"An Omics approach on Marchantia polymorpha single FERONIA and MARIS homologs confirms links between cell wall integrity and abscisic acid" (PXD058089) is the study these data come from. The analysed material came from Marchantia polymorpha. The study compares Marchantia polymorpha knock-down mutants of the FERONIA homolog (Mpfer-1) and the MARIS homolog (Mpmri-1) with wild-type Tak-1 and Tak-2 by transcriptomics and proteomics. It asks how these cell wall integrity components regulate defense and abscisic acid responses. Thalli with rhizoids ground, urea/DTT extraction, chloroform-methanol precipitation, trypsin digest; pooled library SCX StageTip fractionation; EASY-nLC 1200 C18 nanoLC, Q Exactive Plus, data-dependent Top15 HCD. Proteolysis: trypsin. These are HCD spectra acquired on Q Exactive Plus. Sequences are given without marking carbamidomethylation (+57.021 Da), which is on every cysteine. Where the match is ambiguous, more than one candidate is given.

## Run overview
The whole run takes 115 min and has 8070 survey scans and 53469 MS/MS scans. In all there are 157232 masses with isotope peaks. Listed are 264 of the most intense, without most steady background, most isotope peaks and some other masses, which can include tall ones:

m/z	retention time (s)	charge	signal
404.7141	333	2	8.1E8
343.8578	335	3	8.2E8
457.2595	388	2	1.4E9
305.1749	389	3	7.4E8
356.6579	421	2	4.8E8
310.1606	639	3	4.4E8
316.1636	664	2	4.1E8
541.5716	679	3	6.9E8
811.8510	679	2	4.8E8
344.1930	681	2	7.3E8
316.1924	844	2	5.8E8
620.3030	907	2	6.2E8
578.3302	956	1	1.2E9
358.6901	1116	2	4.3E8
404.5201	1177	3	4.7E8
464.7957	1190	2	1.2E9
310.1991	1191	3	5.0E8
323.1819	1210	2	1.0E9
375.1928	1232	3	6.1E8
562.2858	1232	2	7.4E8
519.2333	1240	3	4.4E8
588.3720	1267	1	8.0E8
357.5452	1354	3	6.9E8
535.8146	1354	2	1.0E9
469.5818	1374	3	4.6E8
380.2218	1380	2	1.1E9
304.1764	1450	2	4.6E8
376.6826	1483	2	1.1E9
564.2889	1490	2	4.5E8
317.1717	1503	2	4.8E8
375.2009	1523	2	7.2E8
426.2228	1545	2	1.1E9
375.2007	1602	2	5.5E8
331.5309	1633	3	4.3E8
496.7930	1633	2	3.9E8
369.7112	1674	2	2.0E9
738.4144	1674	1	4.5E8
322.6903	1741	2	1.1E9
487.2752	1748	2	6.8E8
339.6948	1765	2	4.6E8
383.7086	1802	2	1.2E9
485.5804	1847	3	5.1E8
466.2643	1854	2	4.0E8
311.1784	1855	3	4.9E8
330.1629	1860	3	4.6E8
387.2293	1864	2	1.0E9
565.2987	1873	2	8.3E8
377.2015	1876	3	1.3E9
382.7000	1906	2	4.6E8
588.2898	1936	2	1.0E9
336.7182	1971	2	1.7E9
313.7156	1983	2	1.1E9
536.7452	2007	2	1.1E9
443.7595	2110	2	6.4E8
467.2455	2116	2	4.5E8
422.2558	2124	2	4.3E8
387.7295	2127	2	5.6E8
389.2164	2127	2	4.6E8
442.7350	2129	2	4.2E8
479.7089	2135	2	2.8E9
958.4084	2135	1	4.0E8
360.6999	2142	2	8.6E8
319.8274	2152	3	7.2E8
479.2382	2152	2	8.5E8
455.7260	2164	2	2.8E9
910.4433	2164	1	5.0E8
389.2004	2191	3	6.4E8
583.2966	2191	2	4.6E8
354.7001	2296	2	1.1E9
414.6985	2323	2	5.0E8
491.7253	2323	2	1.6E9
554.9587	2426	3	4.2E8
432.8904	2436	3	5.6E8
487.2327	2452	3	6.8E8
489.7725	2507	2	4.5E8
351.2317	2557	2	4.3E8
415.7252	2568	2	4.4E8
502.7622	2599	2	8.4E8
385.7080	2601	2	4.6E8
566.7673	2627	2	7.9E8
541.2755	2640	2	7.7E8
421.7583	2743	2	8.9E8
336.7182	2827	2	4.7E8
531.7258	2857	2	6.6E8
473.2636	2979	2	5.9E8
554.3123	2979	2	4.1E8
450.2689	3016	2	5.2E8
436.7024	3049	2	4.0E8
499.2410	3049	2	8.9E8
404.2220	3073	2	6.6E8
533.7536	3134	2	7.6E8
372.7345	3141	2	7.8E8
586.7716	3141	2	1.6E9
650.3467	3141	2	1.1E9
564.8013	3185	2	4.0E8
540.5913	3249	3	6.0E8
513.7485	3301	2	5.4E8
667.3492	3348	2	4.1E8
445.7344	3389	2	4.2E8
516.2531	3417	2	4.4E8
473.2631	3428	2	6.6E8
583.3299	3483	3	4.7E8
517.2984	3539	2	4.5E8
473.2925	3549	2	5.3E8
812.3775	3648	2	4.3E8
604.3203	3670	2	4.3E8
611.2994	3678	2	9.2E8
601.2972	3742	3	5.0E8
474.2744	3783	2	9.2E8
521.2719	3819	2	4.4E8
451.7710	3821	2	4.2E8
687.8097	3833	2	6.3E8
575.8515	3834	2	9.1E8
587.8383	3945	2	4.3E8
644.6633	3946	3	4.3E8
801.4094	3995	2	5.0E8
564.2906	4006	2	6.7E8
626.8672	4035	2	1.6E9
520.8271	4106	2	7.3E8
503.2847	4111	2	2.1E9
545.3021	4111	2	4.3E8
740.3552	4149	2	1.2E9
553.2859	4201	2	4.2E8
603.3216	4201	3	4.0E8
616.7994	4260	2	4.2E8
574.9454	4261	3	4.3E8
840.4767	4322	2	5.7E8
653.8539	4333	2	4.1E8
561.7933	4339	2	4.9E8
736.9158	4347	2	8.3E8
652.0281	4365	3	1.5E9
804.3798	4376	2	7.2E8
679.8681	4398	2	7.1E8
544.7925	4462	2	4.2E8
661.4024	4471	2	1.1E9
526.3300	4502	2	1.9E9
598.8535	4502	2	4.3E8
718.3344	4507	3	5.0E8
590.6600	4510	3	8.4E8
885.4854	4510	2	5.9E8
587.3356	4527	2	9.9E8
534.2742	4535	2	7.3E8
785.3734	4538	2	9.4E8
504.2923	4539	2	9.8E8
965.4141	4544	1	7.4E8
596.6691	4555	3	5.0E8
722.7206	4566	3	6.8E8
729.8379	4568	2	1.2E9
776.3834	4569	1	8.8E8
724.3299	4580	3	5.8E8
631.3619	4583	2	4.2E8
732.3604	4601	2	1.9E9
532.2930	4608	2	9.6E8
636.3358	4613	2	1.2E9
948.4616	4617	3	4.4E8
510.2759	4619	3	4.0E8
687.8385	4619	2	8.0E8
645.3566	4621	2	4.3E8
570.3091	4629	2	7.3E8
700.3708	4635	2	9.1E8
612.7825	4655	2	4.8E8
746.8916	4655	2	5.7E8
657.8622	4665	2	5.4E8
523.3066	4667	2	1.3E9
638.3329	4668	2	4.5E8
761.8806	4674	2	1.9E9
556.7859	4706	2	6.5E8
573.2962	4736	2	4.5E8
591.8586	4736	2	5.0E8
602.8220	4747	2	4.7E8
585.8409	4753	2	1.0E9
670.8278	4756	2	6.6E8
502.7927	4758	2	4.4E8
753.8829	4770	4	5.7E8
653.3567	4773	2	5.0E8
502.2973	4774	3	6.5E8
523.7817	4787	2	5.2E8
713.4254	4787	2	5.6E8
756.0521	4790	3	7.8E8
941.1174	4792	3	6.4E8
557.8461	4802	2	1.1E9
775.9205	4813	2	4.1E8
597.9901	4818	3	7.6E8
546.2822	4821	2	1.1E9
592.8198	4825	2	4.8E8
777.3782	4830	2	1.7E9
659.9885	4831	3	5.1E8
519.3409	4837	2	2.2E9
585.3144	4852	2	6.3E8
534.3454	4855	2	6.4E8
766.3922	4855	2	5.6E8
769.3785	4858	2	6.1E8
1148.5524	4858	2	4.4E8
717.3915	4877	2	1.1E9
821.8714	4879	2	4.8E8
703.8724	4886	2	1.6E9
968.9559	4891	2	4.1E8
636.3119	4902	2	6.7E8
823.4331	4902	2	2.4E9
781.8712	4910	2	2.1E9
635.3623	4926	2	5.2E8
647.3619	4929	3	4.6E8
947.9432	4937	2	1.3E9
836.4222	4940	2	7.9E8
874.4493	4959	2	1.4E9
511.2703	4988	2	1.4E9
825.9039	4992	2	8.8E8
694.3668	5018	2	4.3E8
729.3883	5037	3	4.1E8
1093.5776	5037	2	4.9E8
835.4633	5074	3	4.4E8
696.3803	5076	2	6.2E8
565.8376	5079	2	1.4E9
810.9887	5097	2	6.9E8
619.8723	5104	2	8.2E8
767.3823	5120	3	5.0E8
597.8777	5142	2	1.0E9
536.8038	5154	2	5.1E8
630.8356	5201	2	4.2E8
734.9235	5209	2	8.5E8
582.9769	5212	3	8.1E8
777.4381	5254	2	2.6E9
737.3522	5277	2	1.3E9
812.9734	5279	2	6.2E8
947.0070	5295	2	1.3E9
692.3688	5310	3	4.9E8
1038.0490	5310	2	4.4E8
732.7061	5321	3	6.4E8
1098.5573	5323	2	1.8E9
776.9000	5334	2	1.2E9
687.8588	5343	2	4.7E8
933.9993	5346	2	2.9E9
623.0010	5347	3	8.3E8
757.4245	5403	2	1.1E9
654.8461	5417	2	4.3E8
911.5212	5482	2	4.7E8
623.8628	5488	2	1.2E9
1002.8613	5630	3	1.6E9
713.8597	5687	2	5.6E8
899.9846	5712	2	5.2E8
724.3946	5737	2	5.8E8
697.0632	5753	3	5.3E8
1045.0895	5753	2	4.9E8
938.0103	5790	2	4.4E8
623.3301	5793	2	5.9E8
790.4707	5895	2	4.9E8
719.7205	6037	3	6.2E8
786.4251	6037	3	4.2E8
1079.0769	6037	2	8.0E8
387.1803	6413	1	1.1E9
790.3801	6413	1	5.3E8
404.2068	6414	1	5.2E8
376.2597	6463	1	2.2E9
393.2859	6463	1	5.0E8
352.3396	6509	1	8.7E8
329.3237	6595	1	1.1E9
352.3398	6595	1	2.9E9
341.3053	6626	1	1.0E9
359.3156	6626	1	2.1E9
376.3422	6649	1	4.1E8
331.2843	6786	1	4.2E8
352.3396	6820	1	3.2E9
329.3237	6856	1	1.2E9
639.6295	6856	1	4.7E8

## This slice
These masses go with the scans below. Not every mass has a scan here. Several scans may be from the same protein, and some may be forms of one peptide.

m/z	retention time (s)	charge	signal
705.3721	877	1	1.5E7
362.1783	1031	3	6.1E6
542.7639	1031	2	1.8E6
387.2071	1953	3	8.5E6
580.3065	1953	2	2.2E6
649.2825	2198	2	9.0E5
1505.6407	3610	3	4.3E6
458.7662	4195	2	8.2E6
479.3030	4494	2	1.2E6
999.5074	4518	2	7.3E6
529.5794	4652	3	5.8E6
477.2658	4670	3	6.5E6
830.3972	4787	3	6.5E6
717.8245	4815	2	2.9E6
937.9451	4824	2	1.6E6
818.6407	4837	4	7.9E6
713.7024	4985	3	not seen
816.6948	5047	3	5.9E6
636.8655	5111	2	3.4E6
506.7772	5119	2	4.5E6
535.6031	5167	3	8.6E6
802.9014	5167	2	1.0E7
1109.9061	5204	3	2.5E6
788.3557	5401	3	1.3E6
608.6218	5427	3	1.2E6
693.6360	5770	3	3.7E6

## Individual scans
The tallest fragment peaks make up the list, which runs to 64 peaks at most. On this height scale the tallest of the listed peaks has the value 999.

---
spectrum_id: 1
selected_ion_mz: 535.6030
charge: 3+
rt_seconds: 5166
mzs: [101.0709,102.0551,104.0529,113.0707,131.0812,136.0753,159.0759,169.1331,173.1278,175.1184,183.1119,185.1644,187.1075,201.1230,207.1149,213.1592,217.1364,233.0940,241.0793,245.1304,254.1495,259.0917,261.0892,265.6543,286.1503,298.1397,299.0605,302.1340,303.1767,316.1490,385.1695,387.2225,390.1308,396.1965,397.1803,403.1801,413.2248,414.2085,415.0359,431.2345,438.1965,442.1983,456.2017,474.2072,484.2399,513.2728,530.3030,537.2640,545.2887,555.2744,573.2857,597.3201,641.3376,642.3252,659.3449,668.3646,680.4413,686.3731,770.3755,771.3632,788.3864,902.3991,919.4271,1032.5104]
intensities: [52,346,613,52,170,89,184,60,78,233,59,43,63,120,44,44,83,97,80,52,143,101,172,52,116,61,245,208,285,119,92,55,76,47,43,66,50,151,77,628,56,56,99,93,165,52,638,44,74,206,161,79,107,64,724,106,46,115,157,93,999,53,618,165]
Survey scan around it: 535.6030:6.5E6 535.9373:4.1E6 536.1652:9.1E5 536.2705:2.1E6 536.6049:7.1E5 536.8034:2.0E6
Peaks accounted for: {"101.0709": "imm. Q", "102.0551": "imm. E", "104.0529": "imm. M", "131.0812": "a2", "159.0759": "b2", "173.1278": "int SL-CO", "175.1184": "y1", "183.1119": "int SL-H2O", "185.1644": "int VL-CO", "201.1230": "int SL", "213.1592": "int VL", "217.1364": "int LM-CO", "233.0940": "int ME-CO", "241.0793": "int EE-H2O", "245.1304": "int LM", "254.1495": "b3-H2O", "259.0917": "int EE", "261.0892": "int ME", "265.6543": "y4++", "286.1503": "y2-NH3", "298.1397": "int LSD-H2O", "302.1340": "int SDV", "303.1767": "y2", "316.1490": "int LSD", "390.1308": "int MEE", "403.1801": "int SLSD", "413.2248": "y3-H2O", "414.2085": "y3-NH3", "431.2345": "y3", "513.2728": "y4-NH3", "530.3030": "y4", "545.2887": "a6", "555.2744": "b6-H2O", "573.2857": "b6", "641.3376": "y5-H2O", "659.3449": "y5", "668.3646": "b7-H2O", "686.3731": "b7", "770.3755": "y6-H2O", "771.3632": "y6-NH3", "788.3864": "y6", "902.3991": "y7-NH3", "919.4271": "y7", "1032.5104": "y8"}
Plausible peptides:
* ASLSDVLMEEVQQR, 99%
From: non-specific serine/threonine protein kinase (AXG93_3960s1100, A0A176VIS6)

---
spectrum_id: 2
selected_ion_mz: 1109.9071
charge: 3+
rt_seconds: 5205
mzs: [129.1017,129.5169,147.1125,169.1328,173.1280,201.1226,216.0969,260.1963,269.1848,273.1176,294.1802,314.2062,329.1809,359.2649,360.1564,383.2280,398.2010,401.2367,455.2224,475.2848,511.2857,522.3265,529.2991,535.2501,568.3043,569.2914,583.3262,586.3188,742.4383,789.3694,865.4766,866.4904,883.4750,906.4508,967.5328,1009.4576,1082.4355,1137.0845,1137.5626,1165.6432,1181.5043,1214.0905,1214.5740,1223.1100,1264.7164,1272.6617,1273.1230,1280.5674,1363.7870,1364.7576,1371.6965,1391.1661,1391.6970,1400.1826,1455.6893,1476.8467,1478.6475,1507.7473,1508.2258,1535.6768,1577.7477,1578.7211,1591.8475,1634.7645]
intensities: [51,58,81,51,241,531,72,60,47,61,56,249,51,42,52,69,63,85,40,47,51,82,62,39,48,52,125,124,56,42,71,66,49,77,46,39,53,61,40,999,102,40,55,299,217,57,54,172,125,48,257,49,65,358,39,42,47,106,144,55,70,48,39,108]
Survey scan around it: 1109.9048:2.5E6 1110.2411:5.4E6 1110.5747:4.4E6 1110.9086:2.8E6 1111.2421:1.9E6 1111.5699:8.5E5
Peaks accounted for: {"129.1017": "y1-H2O", "147.1125": "y1", "173.1280": "a2", "201.1226": "b2", "216.0969": "int SQ", "260.1963": "y2", "273.1176": "int SQG", "314.2062": "b3", "329.1809": "int ISQ", "359.2649": "y3", "383.2280": "b4-H2O", "401.2367": "b4", "511.2857": "b5-H2O", "522.3265": "y4", "529.2991": "b5", "568.3043": "b6-H2O", "569.2914": "b6-NH3", "583.3262": "y11++", "586.3188": "b6", "865.4766": "b9-H2O", "866.4904": "y8", "967.5328": "y9", "1137.0845": "y22++", "1137.5626": "b12-NH3", "1165.6432": "y11", "1214.0905": "y24-H2O++", "1223.1100": "y24++", "1264.7164": "y12", "1363.7870": "y13", "1371.6965": "y27++", "1391.6970": "y28-NH3++", "1476.8467": "y14", "1507.7473": "y30++"}
Plausible peptides:
* SLISQGPTVGDVDGDGHTDIVVPTTSGSIYVLK, 99%
From: Uncharacterized protein (AXG93_4461s1170, A0A176WPU4)

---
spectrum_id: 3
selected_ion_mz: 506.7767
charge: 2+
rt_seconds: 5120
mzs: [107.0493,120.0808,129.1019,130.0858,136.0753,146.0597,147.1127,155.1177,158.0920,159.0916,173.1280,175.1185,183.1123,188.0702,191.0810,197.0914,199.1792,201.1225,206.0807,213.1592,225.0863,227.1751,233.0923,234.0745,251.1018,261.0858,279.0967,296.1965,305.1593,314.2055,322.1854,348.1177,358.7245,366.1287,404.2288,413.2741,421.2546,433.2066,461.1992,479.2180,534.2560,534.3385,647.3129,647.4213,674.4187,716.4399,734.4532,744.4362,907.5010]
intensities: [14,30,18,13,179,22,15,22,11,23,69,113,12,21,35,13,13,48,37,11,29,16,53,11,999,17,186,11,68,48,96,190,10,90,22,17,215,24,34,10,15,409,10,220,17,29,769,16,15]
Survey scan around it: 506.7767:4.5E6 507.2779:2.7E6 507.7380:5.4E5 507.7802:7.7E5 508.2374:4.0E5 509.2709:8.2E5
Peaks accounted for: {"120.0808": "imm. F", "136.0753": "imm. Y", "158.0920": "y1-NH3", "173.1280": "int SL-CO", "175.1185": "y1", "183.1123": "int SL-H2O", "199.1792": "int LL-CO", "201.1225": "int SL", "213.1592": "int LV", "227.1751": "int LL", "251.1018": "a2", "261.0858": "b2-H2O", "279.0967": "b2", "296.1965": "int SLL-H2O", "305.1593": "y2-NH3", "314.2055": "int SLL", "322.1854": "y2", "348.1177": "b3-H2O", "358.7245": "y6-H2O++", "366.1287": "b3", "404.2288": "y3-NH3", "413.2741": "int SLLV", "421.2546": "y3", "461.1992": "b4-H2O", "534.3385": "y4", "647.4213": "y5", "716.4399": "y6-H2O", "734.4532": "y6"}
Plausible peptides:
* DYSLLVFR, 99%
From: Phthiocerol/phthiodiolone dimycocerosyl transferase C-terminal domain-containing protein (AXG93_436s1350, A0A176VBS7)

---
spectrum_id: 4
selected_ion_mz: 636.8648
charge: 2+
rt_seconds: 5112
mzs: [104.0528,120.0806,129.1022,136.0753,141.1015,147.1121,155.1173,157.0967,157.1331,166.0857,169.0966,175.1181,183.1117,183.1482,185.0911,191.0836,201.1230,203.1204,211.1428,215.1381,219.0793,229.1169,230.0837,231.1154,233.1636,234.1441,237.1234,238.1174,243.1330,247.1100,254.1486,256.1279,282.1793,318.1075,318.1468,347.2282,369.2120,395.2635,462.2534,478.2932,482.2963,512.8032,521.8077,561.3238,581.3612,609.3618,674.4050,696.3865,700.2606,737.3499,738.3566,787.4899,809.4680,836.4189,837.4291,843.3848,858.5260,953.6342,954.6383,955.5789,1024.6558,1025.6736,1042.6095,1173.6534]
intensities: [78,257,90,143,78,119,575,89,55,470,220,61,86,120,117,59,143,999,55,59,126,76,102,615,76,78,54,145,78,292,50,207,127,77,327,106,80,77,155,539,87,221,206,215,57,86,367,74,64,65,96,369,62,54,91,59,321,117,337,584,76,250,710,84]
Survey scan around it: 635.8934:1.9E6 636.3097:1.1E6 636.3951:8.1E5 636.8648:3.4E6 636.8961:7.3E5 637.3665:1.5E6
Peaks accounted for: {"104.0528": "imm. M", "129.1022": "y1-H2O", "141.1015": "int PA-CO", "147.1121": "y1", "157.0967": "int SP-CO", "169.0966": "int PA", "183.1117": "int LS-H2O", "185.0911": "int SP", "191.0836": "int MS-CO", "201.1230": "int LS", "203.1204": "a2", "219.0793": "int MS", "229.1169": "int DL", "231.1154": "b2", "234.1441": "y2", "238.1174": "int SPA-H2O", "256.1279": "int SPA", "282.1793": "int PAL", "318.1468": "b3", "347.2282": "y3", "369.2120": "int SPAL", "395.2635": "int PALL", "462.2534": "y4", "478.2932": "y9++", "512.8032": "y10-H2O++", "521.8077": "y10++", "561.3238": "y5", "609.3618": "int PALLVD", "674.4050": "y6", "787.4899": "y7", "858.5260": "y8", "955.5789": "y9", "1042.6095": "y10", "1173.6534": "y11"}
Plausible peptides:
* VMSPALLVDLSK, 99%
From: Uncharacterized protein (AXG93_4461s1170, A0A176WPU4)

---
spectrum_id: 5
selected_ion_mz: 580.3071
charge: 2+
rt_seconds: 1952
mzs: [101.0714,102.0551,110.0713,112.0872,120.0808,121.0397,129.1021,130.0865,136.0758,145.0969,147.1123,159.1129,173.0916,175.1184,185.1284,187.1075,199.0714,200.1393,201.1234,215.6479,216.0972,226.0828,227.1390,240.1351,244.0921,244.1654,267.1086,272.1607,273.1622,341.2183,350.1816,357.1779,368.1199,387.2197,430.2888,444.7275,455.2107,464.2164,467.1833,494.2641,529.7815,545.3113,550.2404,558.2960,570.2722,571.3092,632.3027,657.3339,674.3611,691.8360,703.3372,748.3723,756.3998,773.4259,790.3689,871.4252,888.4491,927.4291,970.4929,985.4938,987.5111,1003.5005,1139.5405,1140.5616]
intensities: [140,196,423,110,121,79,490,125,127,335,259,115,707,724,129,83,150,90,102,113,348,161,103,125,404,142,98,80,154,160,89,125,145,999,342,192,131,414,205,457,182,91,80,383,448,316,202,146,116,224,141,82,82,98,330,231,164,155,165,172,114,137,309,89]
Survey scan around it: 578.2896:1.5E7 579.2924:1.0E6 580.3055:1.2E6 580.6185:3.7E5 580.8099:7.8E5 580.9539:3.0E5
Peaks accounted for: {"102.0551": "imm. E", "112.0872": "imm. R-NH3", "145.0969": "a2", "173.0916": "b2", "175.1184": "y1", "244.1654": "a3", "272.1607": "b3", "387.2197": "y6++", "430.2888": "y3", "444.7275": "y7++", "494.2641": "y8++", "529.7815": "y9++", "545.3113": "y4", "571.3092": "prec-H2O++", "657.3339": "y5-NH3", "674.3611": "y5", "756.3998": "y6-NH3", "773.4259": "y6", "871.4252": "y7-NH3", "888.4491": "y7", "970.4929": "y8-NH3", "985.4938": "b9", "987.5111": "y8"}
Plausible peptides:
* TAVDVEDVRR, 99%
From: a variant or close relative of non-specific serine/threonine protein kinase (AXG93_3960s1100, A0A176VIS6)

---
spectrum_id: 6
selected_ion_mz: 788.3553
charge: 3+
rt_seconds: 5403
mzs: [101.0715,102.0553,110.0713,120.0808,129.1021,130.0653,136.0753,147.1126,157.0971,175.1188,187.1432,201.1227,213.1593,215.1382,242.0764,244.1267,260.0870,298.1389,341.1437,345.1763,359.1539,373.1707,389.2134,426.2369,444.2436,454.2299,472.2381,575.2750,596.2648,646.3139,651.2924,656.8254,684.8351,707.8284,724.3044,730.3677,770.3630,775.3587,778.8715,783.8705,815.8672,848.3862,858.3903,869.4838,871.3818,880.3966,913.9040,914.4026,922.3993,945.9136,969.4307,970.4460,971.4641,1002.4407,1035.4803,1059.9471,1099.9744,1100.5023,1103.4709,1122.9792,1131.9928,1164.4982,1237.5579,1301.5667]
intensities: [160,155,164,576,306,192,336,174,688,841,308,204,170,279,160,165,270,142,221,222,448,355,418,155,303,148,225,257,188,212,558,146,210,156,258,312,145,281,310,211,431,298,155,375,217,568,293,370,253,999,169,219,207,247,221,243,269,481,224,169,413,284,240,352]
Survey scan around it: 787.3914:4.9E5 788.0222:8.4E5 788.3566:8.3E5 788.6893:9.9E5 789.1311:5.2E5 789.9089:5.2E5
Peaks accounted for: {"102.0553": "imm. E", "110.0713": "imm. H", "129.1021": "a2", "157.0971": "b2", "175.1188": "y1", "242.0764": "int GSD-H2O", "244.1267": "b3", "260.0870": "int GSD", "341.1437": "b4-H2O", "359.1539": "b4", "373.1707": "int GSDL", "389.2134": "y3", "444.2436": "a5", "454.2299": "b5-H2O", "472.2381": "b5", "575.2750": "y5", "646.3139": "y6", "651.2924": "y11++", "707.8284": "y12++", "775.3587": "y7", "783.8705": "y14-CH4SO++", "815.8672": "y14++", "848.3862": "y15-CH4SO++", "858.3903": "y8-CH4SO", "871.3818": "y15-H2O++", "880.3966": "y15++", "922.3993": "y8", "945.9136": "y16++", "1002.4407": "y17++", "1035.4803": "y9", "1103.4709": "y19++", "1122.9792": "y20-H2O++", "1131.9928": "y20++", "1164.4982": "y10", "1301.5667": "y11"}
Plausible peptides:
* VGSDLMESEIHELM(ox)EAADVDR via the M+1 peak, 99%
From: non-specific serine/threonine protein kinase (AXG93_3960s1100, A0A176VIS6)

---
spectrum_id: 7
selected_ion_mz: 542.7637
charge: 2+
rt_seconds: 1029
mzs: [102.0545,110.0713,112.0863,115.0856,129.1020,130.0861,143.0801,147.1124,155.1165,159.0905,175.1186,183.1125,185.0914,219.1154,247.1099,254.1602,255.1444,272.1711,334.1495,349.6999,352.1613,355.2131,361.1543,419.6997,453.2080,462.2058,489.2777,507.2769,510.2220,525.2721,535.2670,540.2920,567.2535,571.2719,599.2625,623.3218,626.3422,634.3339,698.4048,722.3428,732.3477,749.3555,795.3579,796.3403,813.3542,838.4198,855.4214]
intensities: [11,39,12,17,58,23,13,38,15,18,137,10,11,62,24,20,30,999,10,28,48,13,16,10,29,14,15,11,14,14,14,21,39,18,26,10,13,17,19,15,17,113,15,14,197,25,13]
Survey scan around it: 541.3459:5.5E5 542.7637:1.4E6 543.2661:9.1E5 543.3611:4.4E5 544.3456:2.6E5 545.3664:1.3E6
Peaks accounted for: {"110.0713": "imm. H", "112.0863": "imm. R-NH3", "175.1186": "y1", "183.1125": "b2-CH4SO", "219.1154": "a2", "247.1099": "b2", "254.1602": "y2-H2O", "255.1444": "y2-NH3", "272.1711": "y2", "352.1613": "int HVD", "361.1543": "b3", "453.2080": "int THVD", "462.2058": "b4", "599.2625": "b5", "623.3218": "y5", "634.3339": "b6-CH4SO", "749.3555": "b7-CH4SO", "795.3579": "b7-H2O", "796.3403": "b7-NH3", "813.3542": "b7", "838.4198": "y7"}
Plausible peptides:
* M(ox)VNTHVDPR, 99%
From: non-specific serine/threonine protein kinase (AXG93_3960s1100, A0A176VIS6)

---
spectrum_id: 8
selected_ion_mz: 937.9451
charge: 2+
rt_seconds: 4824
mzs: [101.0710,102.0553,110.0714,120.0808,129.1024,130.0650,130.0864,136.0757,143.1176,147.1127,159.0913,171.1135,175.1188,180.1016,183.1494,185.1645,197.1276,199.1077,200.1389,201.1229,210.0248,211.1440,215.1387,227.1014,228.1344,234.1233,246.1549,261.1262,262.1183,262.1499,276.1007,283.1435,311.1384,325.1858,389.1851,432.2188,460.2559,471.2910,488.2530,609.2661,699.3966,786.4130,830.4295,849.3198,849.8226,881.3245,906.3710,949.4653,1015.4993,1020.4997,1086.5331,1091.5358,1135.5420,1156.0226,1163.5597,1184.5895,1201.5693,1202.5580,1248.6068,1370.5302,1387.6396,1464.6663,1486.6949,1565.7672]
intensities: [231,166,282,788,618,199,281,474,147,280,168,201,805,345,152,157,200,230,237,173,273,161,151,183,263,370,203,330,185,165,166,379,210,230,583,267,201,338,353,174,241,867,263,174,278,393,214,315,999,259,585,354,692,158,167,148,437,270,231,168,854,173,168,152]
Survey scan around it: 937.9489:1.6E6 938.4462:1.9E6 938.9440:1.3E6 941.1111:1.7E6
Peaks accounted for: {"101.0710": "imm. Q", "102.0553": "imm. E", "159.0913": "imm. W", "175.1188": "y1", "197.1276": "b2-CH4SO", "246.1549": "y2", "261.1262": "b2", "325.1858": "b3-CH4SO", "389.1851": "b3", "432.2188": "y4", "460.2559": "a4", "488.2530": "b4", "1015.4993": "y9", "1086.5331": "y10", "1201.5693": "y11", "1387.6396": "y12", "1486.6949": "y13"}
Plausible peptides:
* LM(ox)QVWDAPQNMIGEAR, 99%
From: Uncharacterized protein (AXG93_3822s1180, A0A176WMF6)

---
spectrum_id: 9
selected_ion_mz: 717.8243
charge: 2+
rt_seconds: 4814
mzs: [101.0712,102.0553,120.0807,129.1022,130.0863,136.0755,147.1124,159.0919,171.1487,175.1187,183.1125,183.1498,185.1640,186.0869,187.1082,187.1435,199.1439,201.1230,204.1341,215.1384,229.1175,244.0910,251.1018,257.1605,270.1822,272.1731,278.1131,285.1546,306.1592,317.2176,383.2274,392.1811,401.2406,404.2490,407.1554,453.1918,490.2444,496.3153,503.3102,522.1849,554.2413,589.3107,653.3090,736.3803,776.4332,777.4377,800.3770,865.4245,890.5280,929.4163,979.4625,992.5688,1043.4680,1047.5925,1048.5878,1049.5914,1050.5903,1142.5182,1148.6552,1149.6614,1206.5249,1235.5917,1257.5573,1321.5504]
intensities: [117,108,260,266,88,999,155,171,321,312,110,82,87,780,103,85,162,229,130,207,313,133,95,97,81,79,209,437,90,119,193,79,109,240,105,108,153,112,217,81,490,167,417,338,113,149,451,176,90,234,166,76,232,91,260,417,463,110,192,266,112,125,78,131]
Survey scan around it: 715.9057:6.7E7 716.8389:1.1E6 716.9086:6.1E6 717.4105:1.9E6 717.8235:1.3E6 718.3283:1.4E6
Peaks accounted for: {"102.0553": "imm. E", "120.0807": "imm. F", "136.0755": "imm. Y", "175.1187": "y1", "201.1230": "a2", "229.1175": "b2", "306.1592": "y2", "392.1811": "b3", "407.1554": "int YNE", "453.1918": "y3", "490.2444": "y4-CH4SO", "522.1849": "int DYNE", "554.2413": "y4", "589.3107": "y5-CH4SO", "653.3090": "y5", "736.3803": "y6-CH4SO", "800.3770": "y6", "865.4245": "y7-CH4SO", "929.4163": "y7", "979.4625": "y8-CH4SO", "1043.4680": "y8", "1206.5249": "y9", "1257.5573": "y10-CH4SO", "1321.5504": "y10"}
Plausible peptides:
* IDYNEFVTM(ox)MR, 90%
* IDYNEFVTMM(ox)R, 10%
Localization is not certain.
From: non-specific serine/threonine protein kinase (AXG93_3960s1100, A0A176VIS6)

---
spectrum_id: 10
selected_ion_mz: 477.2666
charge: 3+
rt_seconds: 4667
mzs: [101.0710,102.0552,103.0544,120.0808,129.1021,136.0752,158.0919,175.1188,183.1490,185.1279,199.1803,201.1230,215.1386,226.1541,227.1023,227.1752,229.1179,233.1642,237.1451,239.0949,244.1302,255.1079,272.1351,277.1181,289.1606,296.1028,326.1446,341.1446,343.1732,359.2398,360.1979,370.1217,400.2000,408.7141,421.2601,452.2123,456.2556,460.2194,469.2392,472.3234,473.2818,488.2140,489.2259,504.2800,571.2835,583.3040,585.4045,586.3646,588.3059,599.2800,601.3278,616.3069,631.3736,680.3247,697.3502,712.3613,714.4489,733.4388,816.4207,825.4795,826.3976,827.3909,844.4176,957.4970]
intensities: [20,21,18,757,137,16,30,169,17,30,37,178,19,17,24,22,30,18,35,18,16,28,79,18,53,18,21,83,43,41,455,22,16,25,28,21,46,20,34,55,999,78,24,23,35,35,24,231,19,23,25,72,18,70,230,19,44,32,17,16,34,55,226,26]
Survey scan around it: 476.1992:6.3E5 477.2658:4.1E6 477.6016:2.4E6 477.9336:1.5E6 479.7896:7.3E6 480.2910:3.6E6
Peaks accounted for: {"102.0552": "imm. E", "120.0808": "imm. F", "158.0919": "y1-NH3", "175.1188": "y1", "185.1279": "int LA", "199.1803": "int LL-CO", "201.1230": "a2", "226.1541": "int KP", "227.1023": "int PE", "227.1752": "int LL", "229.1179": "b2", "237.1451": "y4++", "272.1351": "y2-NH3", "289.1606": "y2", "341.1446": "int PEN", "343.1732": "y3-NH3", "360.1979": "y3", "456.2556": "y4-NH3", "469.2392": "int KPEN", "473.2818": "y4", "488.2140": "int PENF", "583.3040": "b5", "586.3646": "y5", "680.3247": "b6-NH3", "697.3502": "b6", "733.4388": "y6", "816.4207": "a7", "826.3976": "b7-H2O", "827.3909": "b7-NH3", "844.4176": "b7", "957.4970": "b8"}
Plausible peptides:
* DLKPENFLLANR, 99%
From: non-specific serine/threonine protein kinase (AXG93_3960s1100, A0A176VIS6)

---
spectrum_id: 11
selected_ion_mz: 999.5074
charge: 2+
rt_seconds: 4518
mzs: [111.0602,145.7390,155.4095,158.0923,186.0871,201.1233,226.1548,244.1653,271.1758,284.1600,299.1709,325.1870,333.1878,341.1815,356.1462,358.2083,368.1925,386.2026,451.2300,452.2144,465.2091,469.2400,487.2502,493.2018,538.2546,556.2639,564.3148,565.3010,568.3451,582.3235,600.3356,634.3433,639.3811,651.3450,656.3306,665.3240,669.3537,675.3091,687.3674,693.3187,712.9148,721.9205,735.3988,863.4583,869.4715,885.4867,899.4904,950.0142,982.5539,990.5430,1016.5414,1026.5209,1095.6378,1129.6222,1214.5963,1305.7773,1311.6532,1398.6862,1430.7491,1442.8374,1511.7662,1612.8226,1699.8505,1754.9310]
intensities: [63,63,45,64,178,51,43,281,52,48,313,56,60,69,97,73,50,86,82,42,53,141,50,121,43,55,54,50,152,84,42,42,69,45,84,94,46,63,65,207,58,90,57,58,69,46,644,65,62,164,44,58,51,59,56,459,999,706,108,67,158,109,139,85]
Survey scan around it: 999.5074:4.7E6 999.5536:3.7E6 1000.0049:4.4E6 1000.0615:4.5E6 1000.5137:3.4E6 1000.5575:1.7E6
Peaks accounted for: {"158.0923": "a2", "186.0871": "b2", "201.1233": "int LS", "271.1758": "a3", "299.1709": "b3", "333.1878": "y3", "358.2083": "a4", "368.1925": "b4-H2O", "386.2026": "b4", "469.2400": "b5-H2O", "487.2502": "b5", "582.3235": "b6-H2O", "600.3356": "b6", "656.3306": "y12++", "669.3537": "b7-H2O", "687.3674": "b7", "735.3988": "y7", "863.4583": "y8", "1026.5209": "y9", "1214.5963": "y11", "1311.6532": "y12", "1398.6862": "y13", "1511.7662": "y14", "1612.8226": "y15", "1699.8505": "y16"}
Plausible peptides:
* NALSTLSPSTYQTTSLASR, 99%
From: Putative ATP synthase protein YMF19 (YMF19, P38462)

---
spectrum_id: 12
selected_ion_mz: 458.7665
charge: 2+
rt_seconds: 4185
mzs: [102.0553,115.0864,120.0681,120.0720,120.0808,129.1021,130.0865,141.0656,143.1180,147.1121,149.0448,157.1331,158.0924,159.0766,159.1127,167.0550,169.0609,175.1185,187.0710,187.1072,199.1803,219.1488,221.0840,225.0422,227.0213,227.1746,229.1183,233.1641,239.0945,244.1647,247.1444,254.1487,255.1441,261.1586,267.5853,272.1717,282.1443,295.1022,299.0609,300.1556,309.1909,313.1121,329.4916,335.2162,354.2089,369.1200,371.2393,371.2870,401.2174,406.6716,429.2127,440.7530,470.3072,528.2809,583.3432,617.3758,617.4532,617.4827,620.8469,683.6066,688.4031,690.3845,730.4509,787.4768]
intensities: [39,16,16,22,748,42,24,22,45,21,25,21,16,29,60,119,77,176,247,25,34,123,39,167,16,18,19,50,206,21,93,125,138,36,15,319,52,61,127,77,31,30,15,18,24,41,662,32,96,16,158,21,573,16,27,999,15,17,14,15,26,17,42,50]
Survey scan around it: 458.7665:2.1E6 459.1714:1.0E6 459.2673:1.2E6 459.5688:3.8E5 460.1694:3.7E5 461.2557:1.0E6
Peaks accounted for: {"102.0553": "a1", "120.0808": "imm. F", "158.0924": "y1-NH3", "159.0766": "a2", "169.0609": "b2-H2O", "175.1185": "y1", "187.0710": "b2", "219.1488": "int FV-CO", "233.1641": "int IF-CO", "247.1444": "int FV", "255.1441": "y2-NH3", "261.1586": "int IF", "272.1717": "y2", "282.1443": "b3-H2O", "300.1556": "b3", "309.1909": "y5++", "354.2089": "y3-NH3", "371.2393": "y3", "429.2127": "b4-H2O", "470.3072": "y4", "528.2809": "b5-H2O", "617.3758": "y5", "787.4768": "y7"}
Plausible peptides:
* EGIFVVPR, 99%
From: Uncharacterized protein (AXG93_4461s1170, A0A176WPU4)

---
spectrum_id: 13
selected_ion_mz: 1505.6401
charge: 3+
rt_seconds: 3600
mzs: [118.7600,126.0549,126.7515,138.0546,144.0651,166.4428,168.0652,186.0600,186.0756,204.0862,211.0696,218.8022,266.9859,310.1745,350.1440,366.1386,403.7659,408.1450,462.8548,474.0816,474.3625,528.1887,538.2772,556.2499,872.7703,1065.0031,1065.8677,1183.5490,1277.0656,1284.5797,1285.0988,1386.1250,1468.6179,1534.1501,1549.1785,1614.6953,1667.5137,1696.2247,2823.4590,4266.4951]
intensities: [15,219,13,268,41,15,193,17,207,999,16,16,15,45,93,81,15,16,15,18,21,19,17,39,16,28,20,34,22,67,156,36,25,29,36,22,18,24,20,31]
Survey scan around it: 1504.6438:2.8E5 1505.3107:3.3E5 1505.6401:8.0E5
Peaks accounted for: -
Plausible peptides: unknown

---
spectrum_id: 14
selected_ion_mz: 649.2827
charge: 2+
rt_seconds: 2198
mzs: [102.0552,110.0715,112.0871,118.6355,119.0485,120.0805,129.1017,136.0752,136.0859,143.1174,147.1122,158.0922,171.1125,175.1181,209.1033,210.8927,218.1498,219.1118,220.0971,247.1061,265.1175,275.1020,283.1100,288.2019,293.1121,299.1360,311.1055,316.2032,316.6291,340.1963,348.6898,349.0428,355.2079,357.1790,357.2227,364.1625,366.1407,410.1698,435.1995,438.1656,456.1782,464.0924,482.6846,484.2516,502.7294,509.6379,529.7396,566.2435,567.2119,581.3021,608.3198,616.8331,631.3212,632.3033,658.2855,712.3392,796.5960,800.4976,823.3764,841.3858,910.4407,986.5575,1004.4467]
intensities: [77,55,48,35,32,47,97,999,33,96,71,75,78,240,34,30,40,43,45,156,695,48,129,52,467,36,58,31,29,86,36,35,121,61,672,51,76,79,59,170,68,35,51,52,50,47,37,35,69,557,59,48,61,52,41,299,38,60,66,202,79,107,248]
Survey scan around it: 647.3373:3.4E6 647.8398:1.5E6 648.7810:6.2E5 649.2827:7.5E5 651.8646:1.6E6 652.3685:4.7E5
Peaks accounted for: {"102.0552": "a1", "110.0715": "imm. H", "129.1017": "y1-H2O", "136.0752": "imm. Y", "147.1122": "y1", "209.1033": "int HA", "218.1498": "y2", "265.1175": "a2", "275.1020": "b2-H2O", "293.1121": "b2", "355.2079": "y3", "364.1625": "int PEH", "435.1995": "int PEHA", "438.1656": "b3-H2O", "456.1782": "b3", "484.2516": "y4", "502.7294": "y8++", "567.2119": "b4-H2O", "581.3021": "y5", "712.3392": "y6", "823.3764": "y7-H2O", "841.3858": "y7", "1004.4467": "y8"}
Plausible peptides:
* EYYEMPEHAK via the M+1 peak, 99%
From: Uncharacterized protein (AXG93_4461s1170, A0A176WPU4)

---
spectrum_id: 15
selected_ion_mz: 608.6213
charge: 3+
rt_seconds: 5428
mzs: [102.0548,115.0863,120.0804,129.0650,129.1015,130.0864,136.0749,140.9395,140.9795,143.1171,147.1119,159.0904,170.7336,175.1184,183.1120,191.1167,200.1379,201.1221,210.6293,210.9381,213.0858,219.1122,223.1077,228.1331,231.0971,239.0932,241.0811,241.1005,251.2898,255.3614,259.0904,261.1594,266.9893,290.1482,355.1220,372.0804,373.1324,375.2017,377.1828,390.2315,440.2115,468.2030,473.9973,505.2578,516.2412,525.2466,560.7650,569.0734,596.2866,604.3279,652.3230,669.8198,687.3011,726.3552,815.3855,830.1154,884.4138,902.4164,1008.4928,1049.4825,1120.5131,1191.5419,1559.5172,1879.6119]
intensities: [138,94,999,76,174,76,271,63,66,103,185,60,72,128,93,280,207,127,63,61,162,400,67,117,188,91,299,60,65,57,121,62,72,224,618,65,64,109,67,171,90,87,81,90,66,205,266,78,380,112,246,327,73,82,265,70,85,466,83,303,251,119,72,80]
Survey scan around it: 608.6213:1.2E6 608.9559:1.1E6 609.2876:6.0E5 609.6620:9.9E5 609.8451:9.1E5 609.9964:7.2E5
Peaks accounted for: {"102.0548": "a1", "120.0804": "imm. F", "129.1015": "y1-H2O", "130.0864": "y1-NH3", "136.0749": "imm. Y", "147.1119": "y1", "191.1167": "int FA-CO", "200.1379": "int NL-CO", "219.1122": "int FA", "228.1331": "int NL", "231.0971": "a2", "241.0811": "b2-H2O", "259.0904": "b2", "261.1594": "int LF", "290.1482": "int FAA", "355.1220": "b3-H2O", "373.1324": "b3", "375.2017": "int NLF", "390.2315": "y3", "468.2030": "b4-H2O", "505.2578": "y4", "516.2412": "y8-H2O++", "525.2466": "y8++", "560.7650": "y9++", "596.2866": "y10++", "652.3230": "y5", "669.8198": "y11++", "687.3011": "b6-NH3", "726.3552": "y12++", "815.3855": "y6", "884.4138": "y7-H2O", "902.4164": "y7", "1049.4825": "y8", "1120.5131": "y9"}
Plausible peptides:
* EENLFAAFSYFDKDK, 99%
From: non-specific serine/threonine protein kinase (AXG93_3960s1100, A0A176VIS6)

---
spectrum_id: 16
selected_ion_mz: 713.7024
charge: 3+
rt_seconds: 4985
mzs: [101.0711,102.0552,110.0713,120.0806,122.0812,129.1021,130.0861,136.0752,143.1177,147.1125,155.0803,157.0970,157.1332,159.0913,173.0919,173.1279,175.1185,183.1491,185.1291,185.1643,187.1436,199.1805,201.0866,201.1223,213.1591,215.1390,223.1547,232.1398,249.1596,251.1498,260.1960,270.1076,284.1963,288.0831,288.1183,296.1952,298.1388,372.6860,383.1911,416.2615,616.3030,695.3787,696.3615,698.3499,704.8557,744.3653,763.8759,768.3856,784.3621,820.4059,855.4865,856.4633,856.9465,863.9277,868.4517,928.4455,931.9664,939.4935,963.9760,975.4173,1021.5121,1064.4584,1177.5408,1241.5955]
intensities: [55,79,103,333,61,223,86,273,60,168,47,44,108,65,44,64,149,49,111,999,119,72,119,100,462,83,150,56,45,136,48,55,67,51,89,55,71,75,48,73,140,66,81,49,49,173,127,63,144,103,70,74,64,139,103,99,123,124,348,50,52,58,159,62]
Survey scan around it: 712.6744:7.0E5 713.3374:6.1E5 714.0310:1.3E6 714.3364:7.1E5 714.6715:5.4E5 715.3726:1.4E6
Peaks accounted for: {"102.0552": "imm. E", "120.0806": "imm. F", "129.1021": "y1-H2O", "130.0861": "y1-NH3", "147.1125": "y1", "157.1332": "int IA-CO", "173.0919": "int AE-CO", "173.1279": "int SL-CO", "185.1291": "int IA", "185.1643": "a2", "201.0866": "int AE", "201.1223": "int SL", "213.1591": "b2", "270.1076": "int AES-H2O", "284.1963": "b3", "288.1183": "int AES", "698.3499": "y5", "763.8759": "y13++", "820.4059": "y14++", "863.9277": "y15++", "868.4517": "y7", "928.4455": "y16++", "931.9664": "y17-CH4SO++", "939.4935": "y8", "963.9760": "y17++"}
Plausible peptides:
* VIAESLSEEEIAGLKEM(ox)FK, 99%
From: non-specific serine/threonine protein kinase (AXG93_3960s1100, A0A176VIS6)

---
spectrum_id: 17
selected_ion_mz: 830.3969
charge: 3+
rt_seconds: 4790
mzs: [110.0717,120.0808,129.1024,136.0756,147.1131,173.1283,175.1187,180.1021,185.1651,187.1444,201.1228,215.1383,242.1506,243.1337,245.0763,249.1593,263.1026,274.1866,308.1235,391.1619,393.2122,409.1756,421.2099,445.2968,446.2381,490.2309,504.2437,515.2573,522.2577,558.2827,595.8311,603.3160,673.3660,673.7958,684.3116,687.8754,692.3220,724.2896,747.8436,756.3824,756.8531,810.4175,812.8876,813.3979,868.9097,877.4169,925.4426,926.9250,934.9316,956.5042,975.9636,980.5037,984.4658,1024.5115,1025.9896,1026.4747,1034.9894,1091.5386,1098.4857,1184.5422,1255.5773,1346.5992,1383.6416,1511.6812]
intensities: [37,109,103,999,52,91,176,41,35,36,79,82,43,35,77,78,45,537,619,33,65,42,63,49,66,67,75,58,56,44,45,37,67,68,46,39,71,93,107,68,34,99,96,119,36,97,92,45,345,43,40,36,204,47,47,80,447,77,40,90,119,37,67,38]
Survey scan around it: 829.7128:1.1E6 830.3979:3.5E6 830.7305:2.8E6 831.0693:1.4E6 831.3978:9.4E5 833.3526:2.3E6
Peaks accounted for: {"110.0717": "imm. H", "136.0756": "imm. Y", "173.1283": "int TV-CO", "175.1187": "y1", "187.1444": "int IT-CO", "201.1228": "int TV", "215.1383": "int IT", "242.1506": "int LQ", "243.1337": "int EL", "245.0763": "int DE", "274.1866": "y2", "308.1235": "b3", "393.2122": "a4", "421.2099": "b4", "446.2381": "y4", "504.2437": "b5-H2O", "522.2577": "b5", "603.3160": "b6-H2O", "673.3660": "y6", "692.3220": "y12++", "747.8436": "y13-NH3++", "810.4175": "y7", "812.8876": "y14++", "868.9097": "y15-NH3++", "877.4169": "y15++", "925.4426": "y8", "934.9316": "y16++", "975.9636": "y17-NH3++", "984.4658": "y17++", "1024.5115": "y9", "1025.9896": "y18-H2O++", "1026.4747": "y18-NH3++", "1034.9894": "y18++", "1091.5386": "y19++", "1184.5422": "y10", "1255.5773": "y11", "1383.6416": "y12", "1511.6812": "y13"}
Plausible peptides:
* SGYITVDELQQACVDHNLGDVR, 99%
From: non-specific serine/threonine protein kinase (AXG93_3960s1100, A0A176VIS6)

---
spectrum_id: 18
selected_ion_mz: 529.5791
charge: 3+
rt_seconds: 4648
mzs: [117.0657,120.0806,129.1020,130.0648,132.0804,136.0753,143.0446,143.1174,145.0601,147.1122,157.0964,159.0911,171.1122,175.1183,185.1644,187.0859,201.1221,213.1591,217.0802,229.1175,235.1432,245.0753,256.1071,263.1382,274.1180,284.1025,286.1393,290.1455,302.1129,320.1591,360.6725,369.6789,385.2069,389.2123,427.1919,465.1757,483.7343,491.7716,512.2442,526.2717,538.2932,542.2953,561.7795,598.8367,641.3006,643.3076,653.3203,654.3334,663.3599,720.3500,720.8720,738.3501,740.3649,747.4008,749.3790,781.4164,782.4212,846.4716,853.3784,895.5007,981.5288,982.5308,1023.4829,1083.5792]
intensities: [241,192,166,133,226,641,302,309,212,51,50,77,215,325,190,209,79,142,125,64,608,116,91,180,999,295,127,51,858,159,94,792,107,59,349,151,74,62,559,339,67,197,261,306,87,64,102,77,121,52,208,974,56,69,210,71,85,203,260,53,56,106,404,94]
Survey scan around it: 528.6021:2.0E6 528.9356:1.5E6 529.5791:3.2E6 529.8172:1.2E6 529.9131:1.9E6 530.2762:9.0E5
Peaks accounted for: {"129.1020": "int VG-CO", "136.0753": "imm. Y", "143.1174": "int GL-CO", "157.0964": "int VG", "159.0911": "imm. W", "171.1122": "int GL", "175.1183": "y1", "201.1221": "int LD-CO", "229.1175": "int LD", "235.1432": "int YV-CO", "263.1382": "int YV", "274.1180": "a2", "284.1025": "b2-H2O", "286.1393": "int GLD", "290.1455": "y2", "302.1129": "b2", "320.1591": "int YVG", "360.6725": "y6-H2O++", "369.6789": "y6++", "385.2069": "int VGLD", "389.2123": "y3", "427.1919": "y7++", "465.1757": "b3", "483.7343": "y8++", "512.2442": "y9++", "526.2717": "y4", "561.7795": "y10++", "641.3006": "y5", "643.3076": "y11++", "738.3501": "y6", "853.3784": "y7", "1023.4829": "y9"}
Plausible peptides:
* DWYVGLDPDHVDR, 99%
From: Uncharacterized protein (AXG93_4461s1170, A0A176WPU4)

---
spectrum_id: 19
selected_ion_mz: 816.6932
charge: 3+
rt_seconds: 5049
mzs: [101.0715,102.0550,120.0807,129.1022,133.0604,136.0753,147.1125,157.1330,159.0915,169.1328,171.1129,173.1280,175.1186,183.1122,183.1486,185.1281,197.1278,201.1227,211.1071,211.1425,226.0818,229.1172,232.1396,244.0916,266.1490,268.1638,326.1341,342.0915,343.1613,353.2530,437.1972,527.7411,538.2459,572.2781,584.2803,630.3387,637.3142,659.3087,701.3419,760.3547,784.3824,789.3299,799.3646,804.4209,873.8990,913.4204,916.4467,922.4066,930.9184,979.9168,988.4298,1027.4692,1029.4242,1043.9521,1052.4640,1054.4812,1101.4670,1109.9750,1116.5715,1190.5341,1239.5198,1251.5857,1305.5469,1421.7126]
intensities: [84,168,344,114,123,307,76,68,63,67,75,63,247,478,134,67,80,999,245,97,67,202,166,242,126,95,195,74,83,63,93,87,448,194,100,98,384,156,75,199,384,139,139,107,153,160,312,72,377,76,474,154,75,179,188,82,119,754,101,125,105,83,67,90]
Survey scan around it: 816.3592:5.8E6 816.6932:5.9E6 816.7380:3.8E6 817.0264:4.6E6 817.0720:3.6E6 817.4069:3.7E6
Peaks accounted for: {"101.0715": "imm. Q", "102.0550": "a1", "120.0807": "imm. F", "136.0753": "imm. Y", "175.1186": "y1", "201.1227": "a2", "211.1071": "b2-H2O", "229.1172": "b2", "244.0916": "int DQ", "326.1341": "b3-H2O", "343.1613": "int VDQ", "437.1972": "y3", "538.2459": "y4", "637.3142": "y5", "784.3824": "y6", "873.8990": "y14++", "913.4204": "y7", "922.4066": "y15-NH3++", "930.9184": "y15++", "979.9168": "y16-NH3++", "988.4298": "y16++", "1027.4692": "y8", "1029.4242": "b9", "1043.9521": "y17-NH3++", "1052.4640": "y17++", "1101.4670": "y18-NH3++", "1109.9750": "y18++", "1190.5341": "y9", "1239.5198": "b11-H2O", "1305.5469": "y10"}
Plausible peptides:
* EVDQDNDGRIDYNEFVTMMR via the M+1 peak, 99%
From: non-specific serine/threonine protein kinase (AXG93_3960s1100, A0A176VIS6)

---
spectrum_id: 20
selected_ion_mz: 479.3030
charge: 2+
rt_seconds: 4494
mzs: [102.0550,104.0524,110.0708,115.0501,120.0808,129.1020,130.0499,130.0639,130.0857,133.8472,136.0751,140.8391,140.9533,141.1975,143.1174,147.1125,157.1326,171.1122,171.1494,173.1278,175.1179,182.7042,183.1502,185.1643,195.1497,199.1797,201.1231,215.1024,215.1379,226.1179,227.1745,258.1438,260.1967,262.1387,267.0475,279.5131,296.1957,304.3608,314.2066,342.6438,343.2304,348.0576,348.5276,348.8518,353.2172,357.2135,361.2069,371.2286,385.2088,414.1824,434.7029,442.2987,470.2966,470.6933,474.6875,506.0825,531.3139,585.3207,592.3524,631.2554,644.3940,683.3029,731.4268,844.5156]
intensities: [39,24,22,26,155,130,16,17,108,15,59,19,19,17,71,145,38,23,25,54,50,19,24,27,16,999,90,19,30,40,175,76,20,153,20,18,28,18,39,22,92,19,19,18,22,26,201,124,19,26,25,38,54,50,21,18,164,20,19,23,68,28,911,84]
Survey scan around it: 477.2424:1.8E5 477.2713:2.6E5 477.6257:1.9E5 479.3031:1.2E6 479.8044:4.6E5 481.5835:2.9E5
Peaks accounted for: {"129.1020": "y1-H2O", "130.0857": "y1-NH3", "143.1174": "int LG-CO", "147.1125": "y1", "171.1122": "int LG", "173.1278": "int IS-CO", "199.1797": "a2", "201.1231": "int IS", "215.1024": "int VD", "227.1745": "b2", "258.1438": "int SLG", "262.1387": "y2", "296.1957": "b3-H2O", "314.2066": "b3", "357.2135": "y7-H2O++", "361.2069": "y3", "371.2286": "int ISLG", "385.2088": "int GIVD", "470.2966": "prec-H2O++", "531.3139": "y5", "644.3940": "y6", "731.4268": "y7", "844.5156": "y8"}
Plausible peptides:
* LISLGIVDK, 99%
From: Small-subunit processome Utp12 domain-containing protein (AXG93_1278s1160, A0A176WUH9)

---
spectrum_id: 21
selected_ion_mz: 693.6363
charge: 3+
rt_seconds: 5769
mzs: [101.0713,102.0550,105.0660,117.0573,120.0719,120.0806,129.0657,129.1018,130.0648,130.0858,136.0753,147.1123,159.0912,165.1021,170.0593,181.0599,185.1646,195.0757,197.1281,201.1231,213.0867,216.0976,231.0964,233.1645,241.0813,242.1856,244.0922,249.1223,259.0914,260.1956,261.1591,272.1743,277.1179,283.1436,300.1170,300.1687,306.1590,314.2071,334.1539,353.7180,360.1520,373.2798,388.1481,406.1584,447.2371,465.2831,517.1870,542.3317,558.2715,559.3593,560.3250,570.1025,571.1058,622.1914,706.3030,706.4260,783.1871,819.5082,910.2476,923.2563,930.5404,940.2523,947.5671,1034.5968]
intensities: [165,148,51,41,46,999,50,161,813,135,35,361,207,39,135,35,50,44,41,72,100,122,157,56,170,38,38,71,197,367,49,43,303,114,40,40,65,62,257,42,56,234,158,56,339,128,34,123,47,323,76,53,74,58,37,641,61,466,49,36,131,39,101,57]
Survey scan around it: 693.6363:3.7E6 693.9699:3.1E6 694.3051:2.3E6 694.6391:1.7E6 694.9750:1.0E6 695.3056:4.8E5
Peaks accounted for: -
Plausible peptides: no confident match

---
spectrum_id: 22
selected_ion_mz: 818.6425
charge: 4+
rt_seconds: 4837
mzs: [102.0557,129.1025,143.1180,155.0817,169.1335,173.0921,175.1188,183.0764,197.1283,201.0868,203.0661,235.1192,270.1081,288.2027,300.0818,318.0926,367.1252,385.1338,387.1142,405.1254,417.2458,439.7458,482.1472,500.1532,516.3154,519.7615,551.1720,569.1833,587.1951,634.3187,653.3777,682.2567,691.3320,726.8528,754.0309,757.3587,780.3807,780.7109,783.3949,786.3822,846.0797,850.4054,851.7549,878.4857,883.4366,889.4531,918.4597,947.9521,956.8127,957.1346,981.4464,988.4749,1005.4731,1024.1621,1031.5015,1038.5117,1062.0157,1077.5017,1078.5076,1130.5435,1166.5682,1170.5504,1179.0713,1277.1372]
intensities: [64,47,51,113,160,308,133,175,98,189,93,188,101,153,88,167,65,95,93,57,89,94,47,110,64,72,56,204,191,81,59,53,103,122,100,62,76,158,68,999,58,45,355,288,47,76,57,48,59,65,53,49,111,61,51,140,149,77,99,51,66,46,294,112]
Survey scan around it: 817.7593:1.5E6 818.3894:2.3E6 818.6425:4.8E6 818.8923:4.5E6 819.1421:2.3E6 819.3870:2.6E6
Peaks accounted for: {"102.0557": "a1", "169.1335": "int PV-CO", "173.0921": "a2", "175.1188": "y1", "183.0764": "b2-H2O", "197.1283": "int PV", "201.0868": "b2", "203.0661": "int SD", "235.1192": "int PH", "270.1081": "b3-H2O", "288.2027": "y2", "300.0818": "int SDD-H2O", "318.0926": "int SDD", "385.1338": "b4-H2O", "405.1254": "int SDDS", "417.2458": "y3", "439.7458": "y7++", "516.3154": "y4", "519.7615": "y8++", "587.1951": "b6-H2O", "634.3187": "y10++", "653.3777": "y5", "691.3320": "y11++", "726.8528": "y12++", "754.0309": "y19+++", "783.3949": "y13++", "786.3822": "y20+++", "851.7549": "y22+++", "878.4857": "y7", "883.4366": "y15++", "889.4531": "y23+++", "918.4597": "y24+++", "947.9521": "y16++", "956.8127": "y25+++", "1005.4731": "y17++", "1024.1621": "y27+++", "1038.5117": "y8", "1062.0157": "y18++", "1130.5435": "y19++", "1166.5682": "y9", "1170.5504": "y20-NH3++", "1179.0713": "y20++", "1277.1372": "y22++"}
Plausible peptides:
* EASDDSLPVPHLDEEALANTQCPQHVELR via the M+1 peak, 99%
From: Uncharacterized protein (AXG93_4461s1170, A0A176WPU4)

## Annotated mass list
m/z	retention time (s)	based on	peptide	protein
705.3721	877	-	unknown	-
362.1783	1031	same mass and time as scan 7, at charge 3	M(ox)VNTHVDPR	non-specific serine/threonine protein kinase (A0A176VIS6)
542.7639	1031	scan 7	M(ox)VNTHVDPR	non-specific serine/threonine protein kinase (A0A176VIS6)
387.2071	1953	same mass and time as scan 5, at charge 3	TAVDVEDVRR	a variant or close relative of non-specific serine/threonine protein kinase (A0A176VIS6)
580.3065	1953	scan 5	TAVDVEDVRR	a variant or close relative of non-specific serine/threonine protein kinase (A0A176VIS6)
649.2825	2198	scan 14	EYYEMPEHAK via the M+1 peak	Uncharacterized protein (A0A176WPU4)
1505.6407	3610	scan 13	unknown	-
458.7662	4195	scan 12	EGIFVVPR	Uncharacterized protein (A0A176WPU4)
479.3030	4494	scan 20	LISLGIVDK	Small-subunit processome Utp12 domain-containing protein (A0A176WUH9)
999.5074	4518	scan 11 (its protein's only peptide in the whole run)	NALSTLSPSTYQTTSLASR	YMF19 (rests on one peptide)
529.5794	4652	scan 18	DWYVGLDPDHVDR	Uncharacterized protein (A0A176WPU4)
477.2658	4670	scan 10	DLKPENFLLANR	non-specific serine/threonine protein kinase (A0A176VIS6)
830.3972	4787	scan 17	SGYITVDELQQACVDHNLGDVR	non-specific serine/threonine protein kinase (A0A176VIS6)
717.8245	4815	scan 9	IDYNEFVTM(ox)MR (site uncertain)	non-specific serine/threonine protein kinase (A0A176VIS6)
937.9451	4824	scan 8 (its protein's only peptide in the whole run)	LM(ox)QVWDAPQNMIGEAR	Uncharacterized protein (A0A176WMF6) (rests on one peptide)
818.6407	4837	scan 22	EASDDSLPVPHLDEEALANTQCPQHVELR via the M+1 peak	Uncharacterized protein (A0A176WPU4)
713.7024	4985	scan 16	VIAESLSEEEIAGLKEM(ox)FK	non-specific serine/threonine protein kinase (A0A176VIS6)
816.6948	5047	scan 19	EVDQDNDGRIDYNEFVTMMR via the M+1 peak	non-specific serine/threonine protein kinase (A0A176VIS6)
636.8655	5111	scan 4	VMSPALLVDLSK	Uncharacterized protein (A0A176WPU4)
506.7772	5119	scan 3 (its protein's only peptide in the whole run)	DYSLLVFR	Phthiocerol/phthiodiolone dimycocerosyl transferase C-terminal domain-containing protein (A0A176VBS7) (rests on one peptide)
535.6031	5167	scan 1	ASLSDVLMEEVQQR	non-specific serine/threonine protein kinase (A0A176VIS6)
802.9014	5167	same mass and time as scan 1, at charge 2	ASLSDVLMEEVQQR	non-specific serine/threonine protein kinase (A0A176VIS6)
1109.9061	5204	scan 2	SLISQGPTVGDVDGDGHTDIVVPTTSGSIYVLK	Uncharacterized protein (A0A176WPU4)
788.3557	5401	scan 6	VGSDLMESEIHELM(ox)EAADVDR via the M+1 peak	non-specific serine/threonine protein kinase (A0A176VIS6)
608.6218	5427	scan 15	EENLFAAFSYFDKDK	non-specific serine/threonine protein kinase (A0A176VIS6)
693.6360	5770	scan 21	unknown	-

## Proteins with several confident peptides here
- Scans 1, 5, 6, 7, 9, 10, 15, 16, 17 and 19: 10 peptides of non-specific serine/threonine protein kinase (AXG93_3960s1100, A0A176VIS6) or of its close relatives.
- Scans 2, 4, 12, 14, 18 and 22: 6 peptides of Uncharacterized protein (AXG93_4461s1170, A0A176WPU4). These scans cover residues 63-91, 198-210, 478-487, 620-652, 670-681 and 777-784 of its 1329 residues.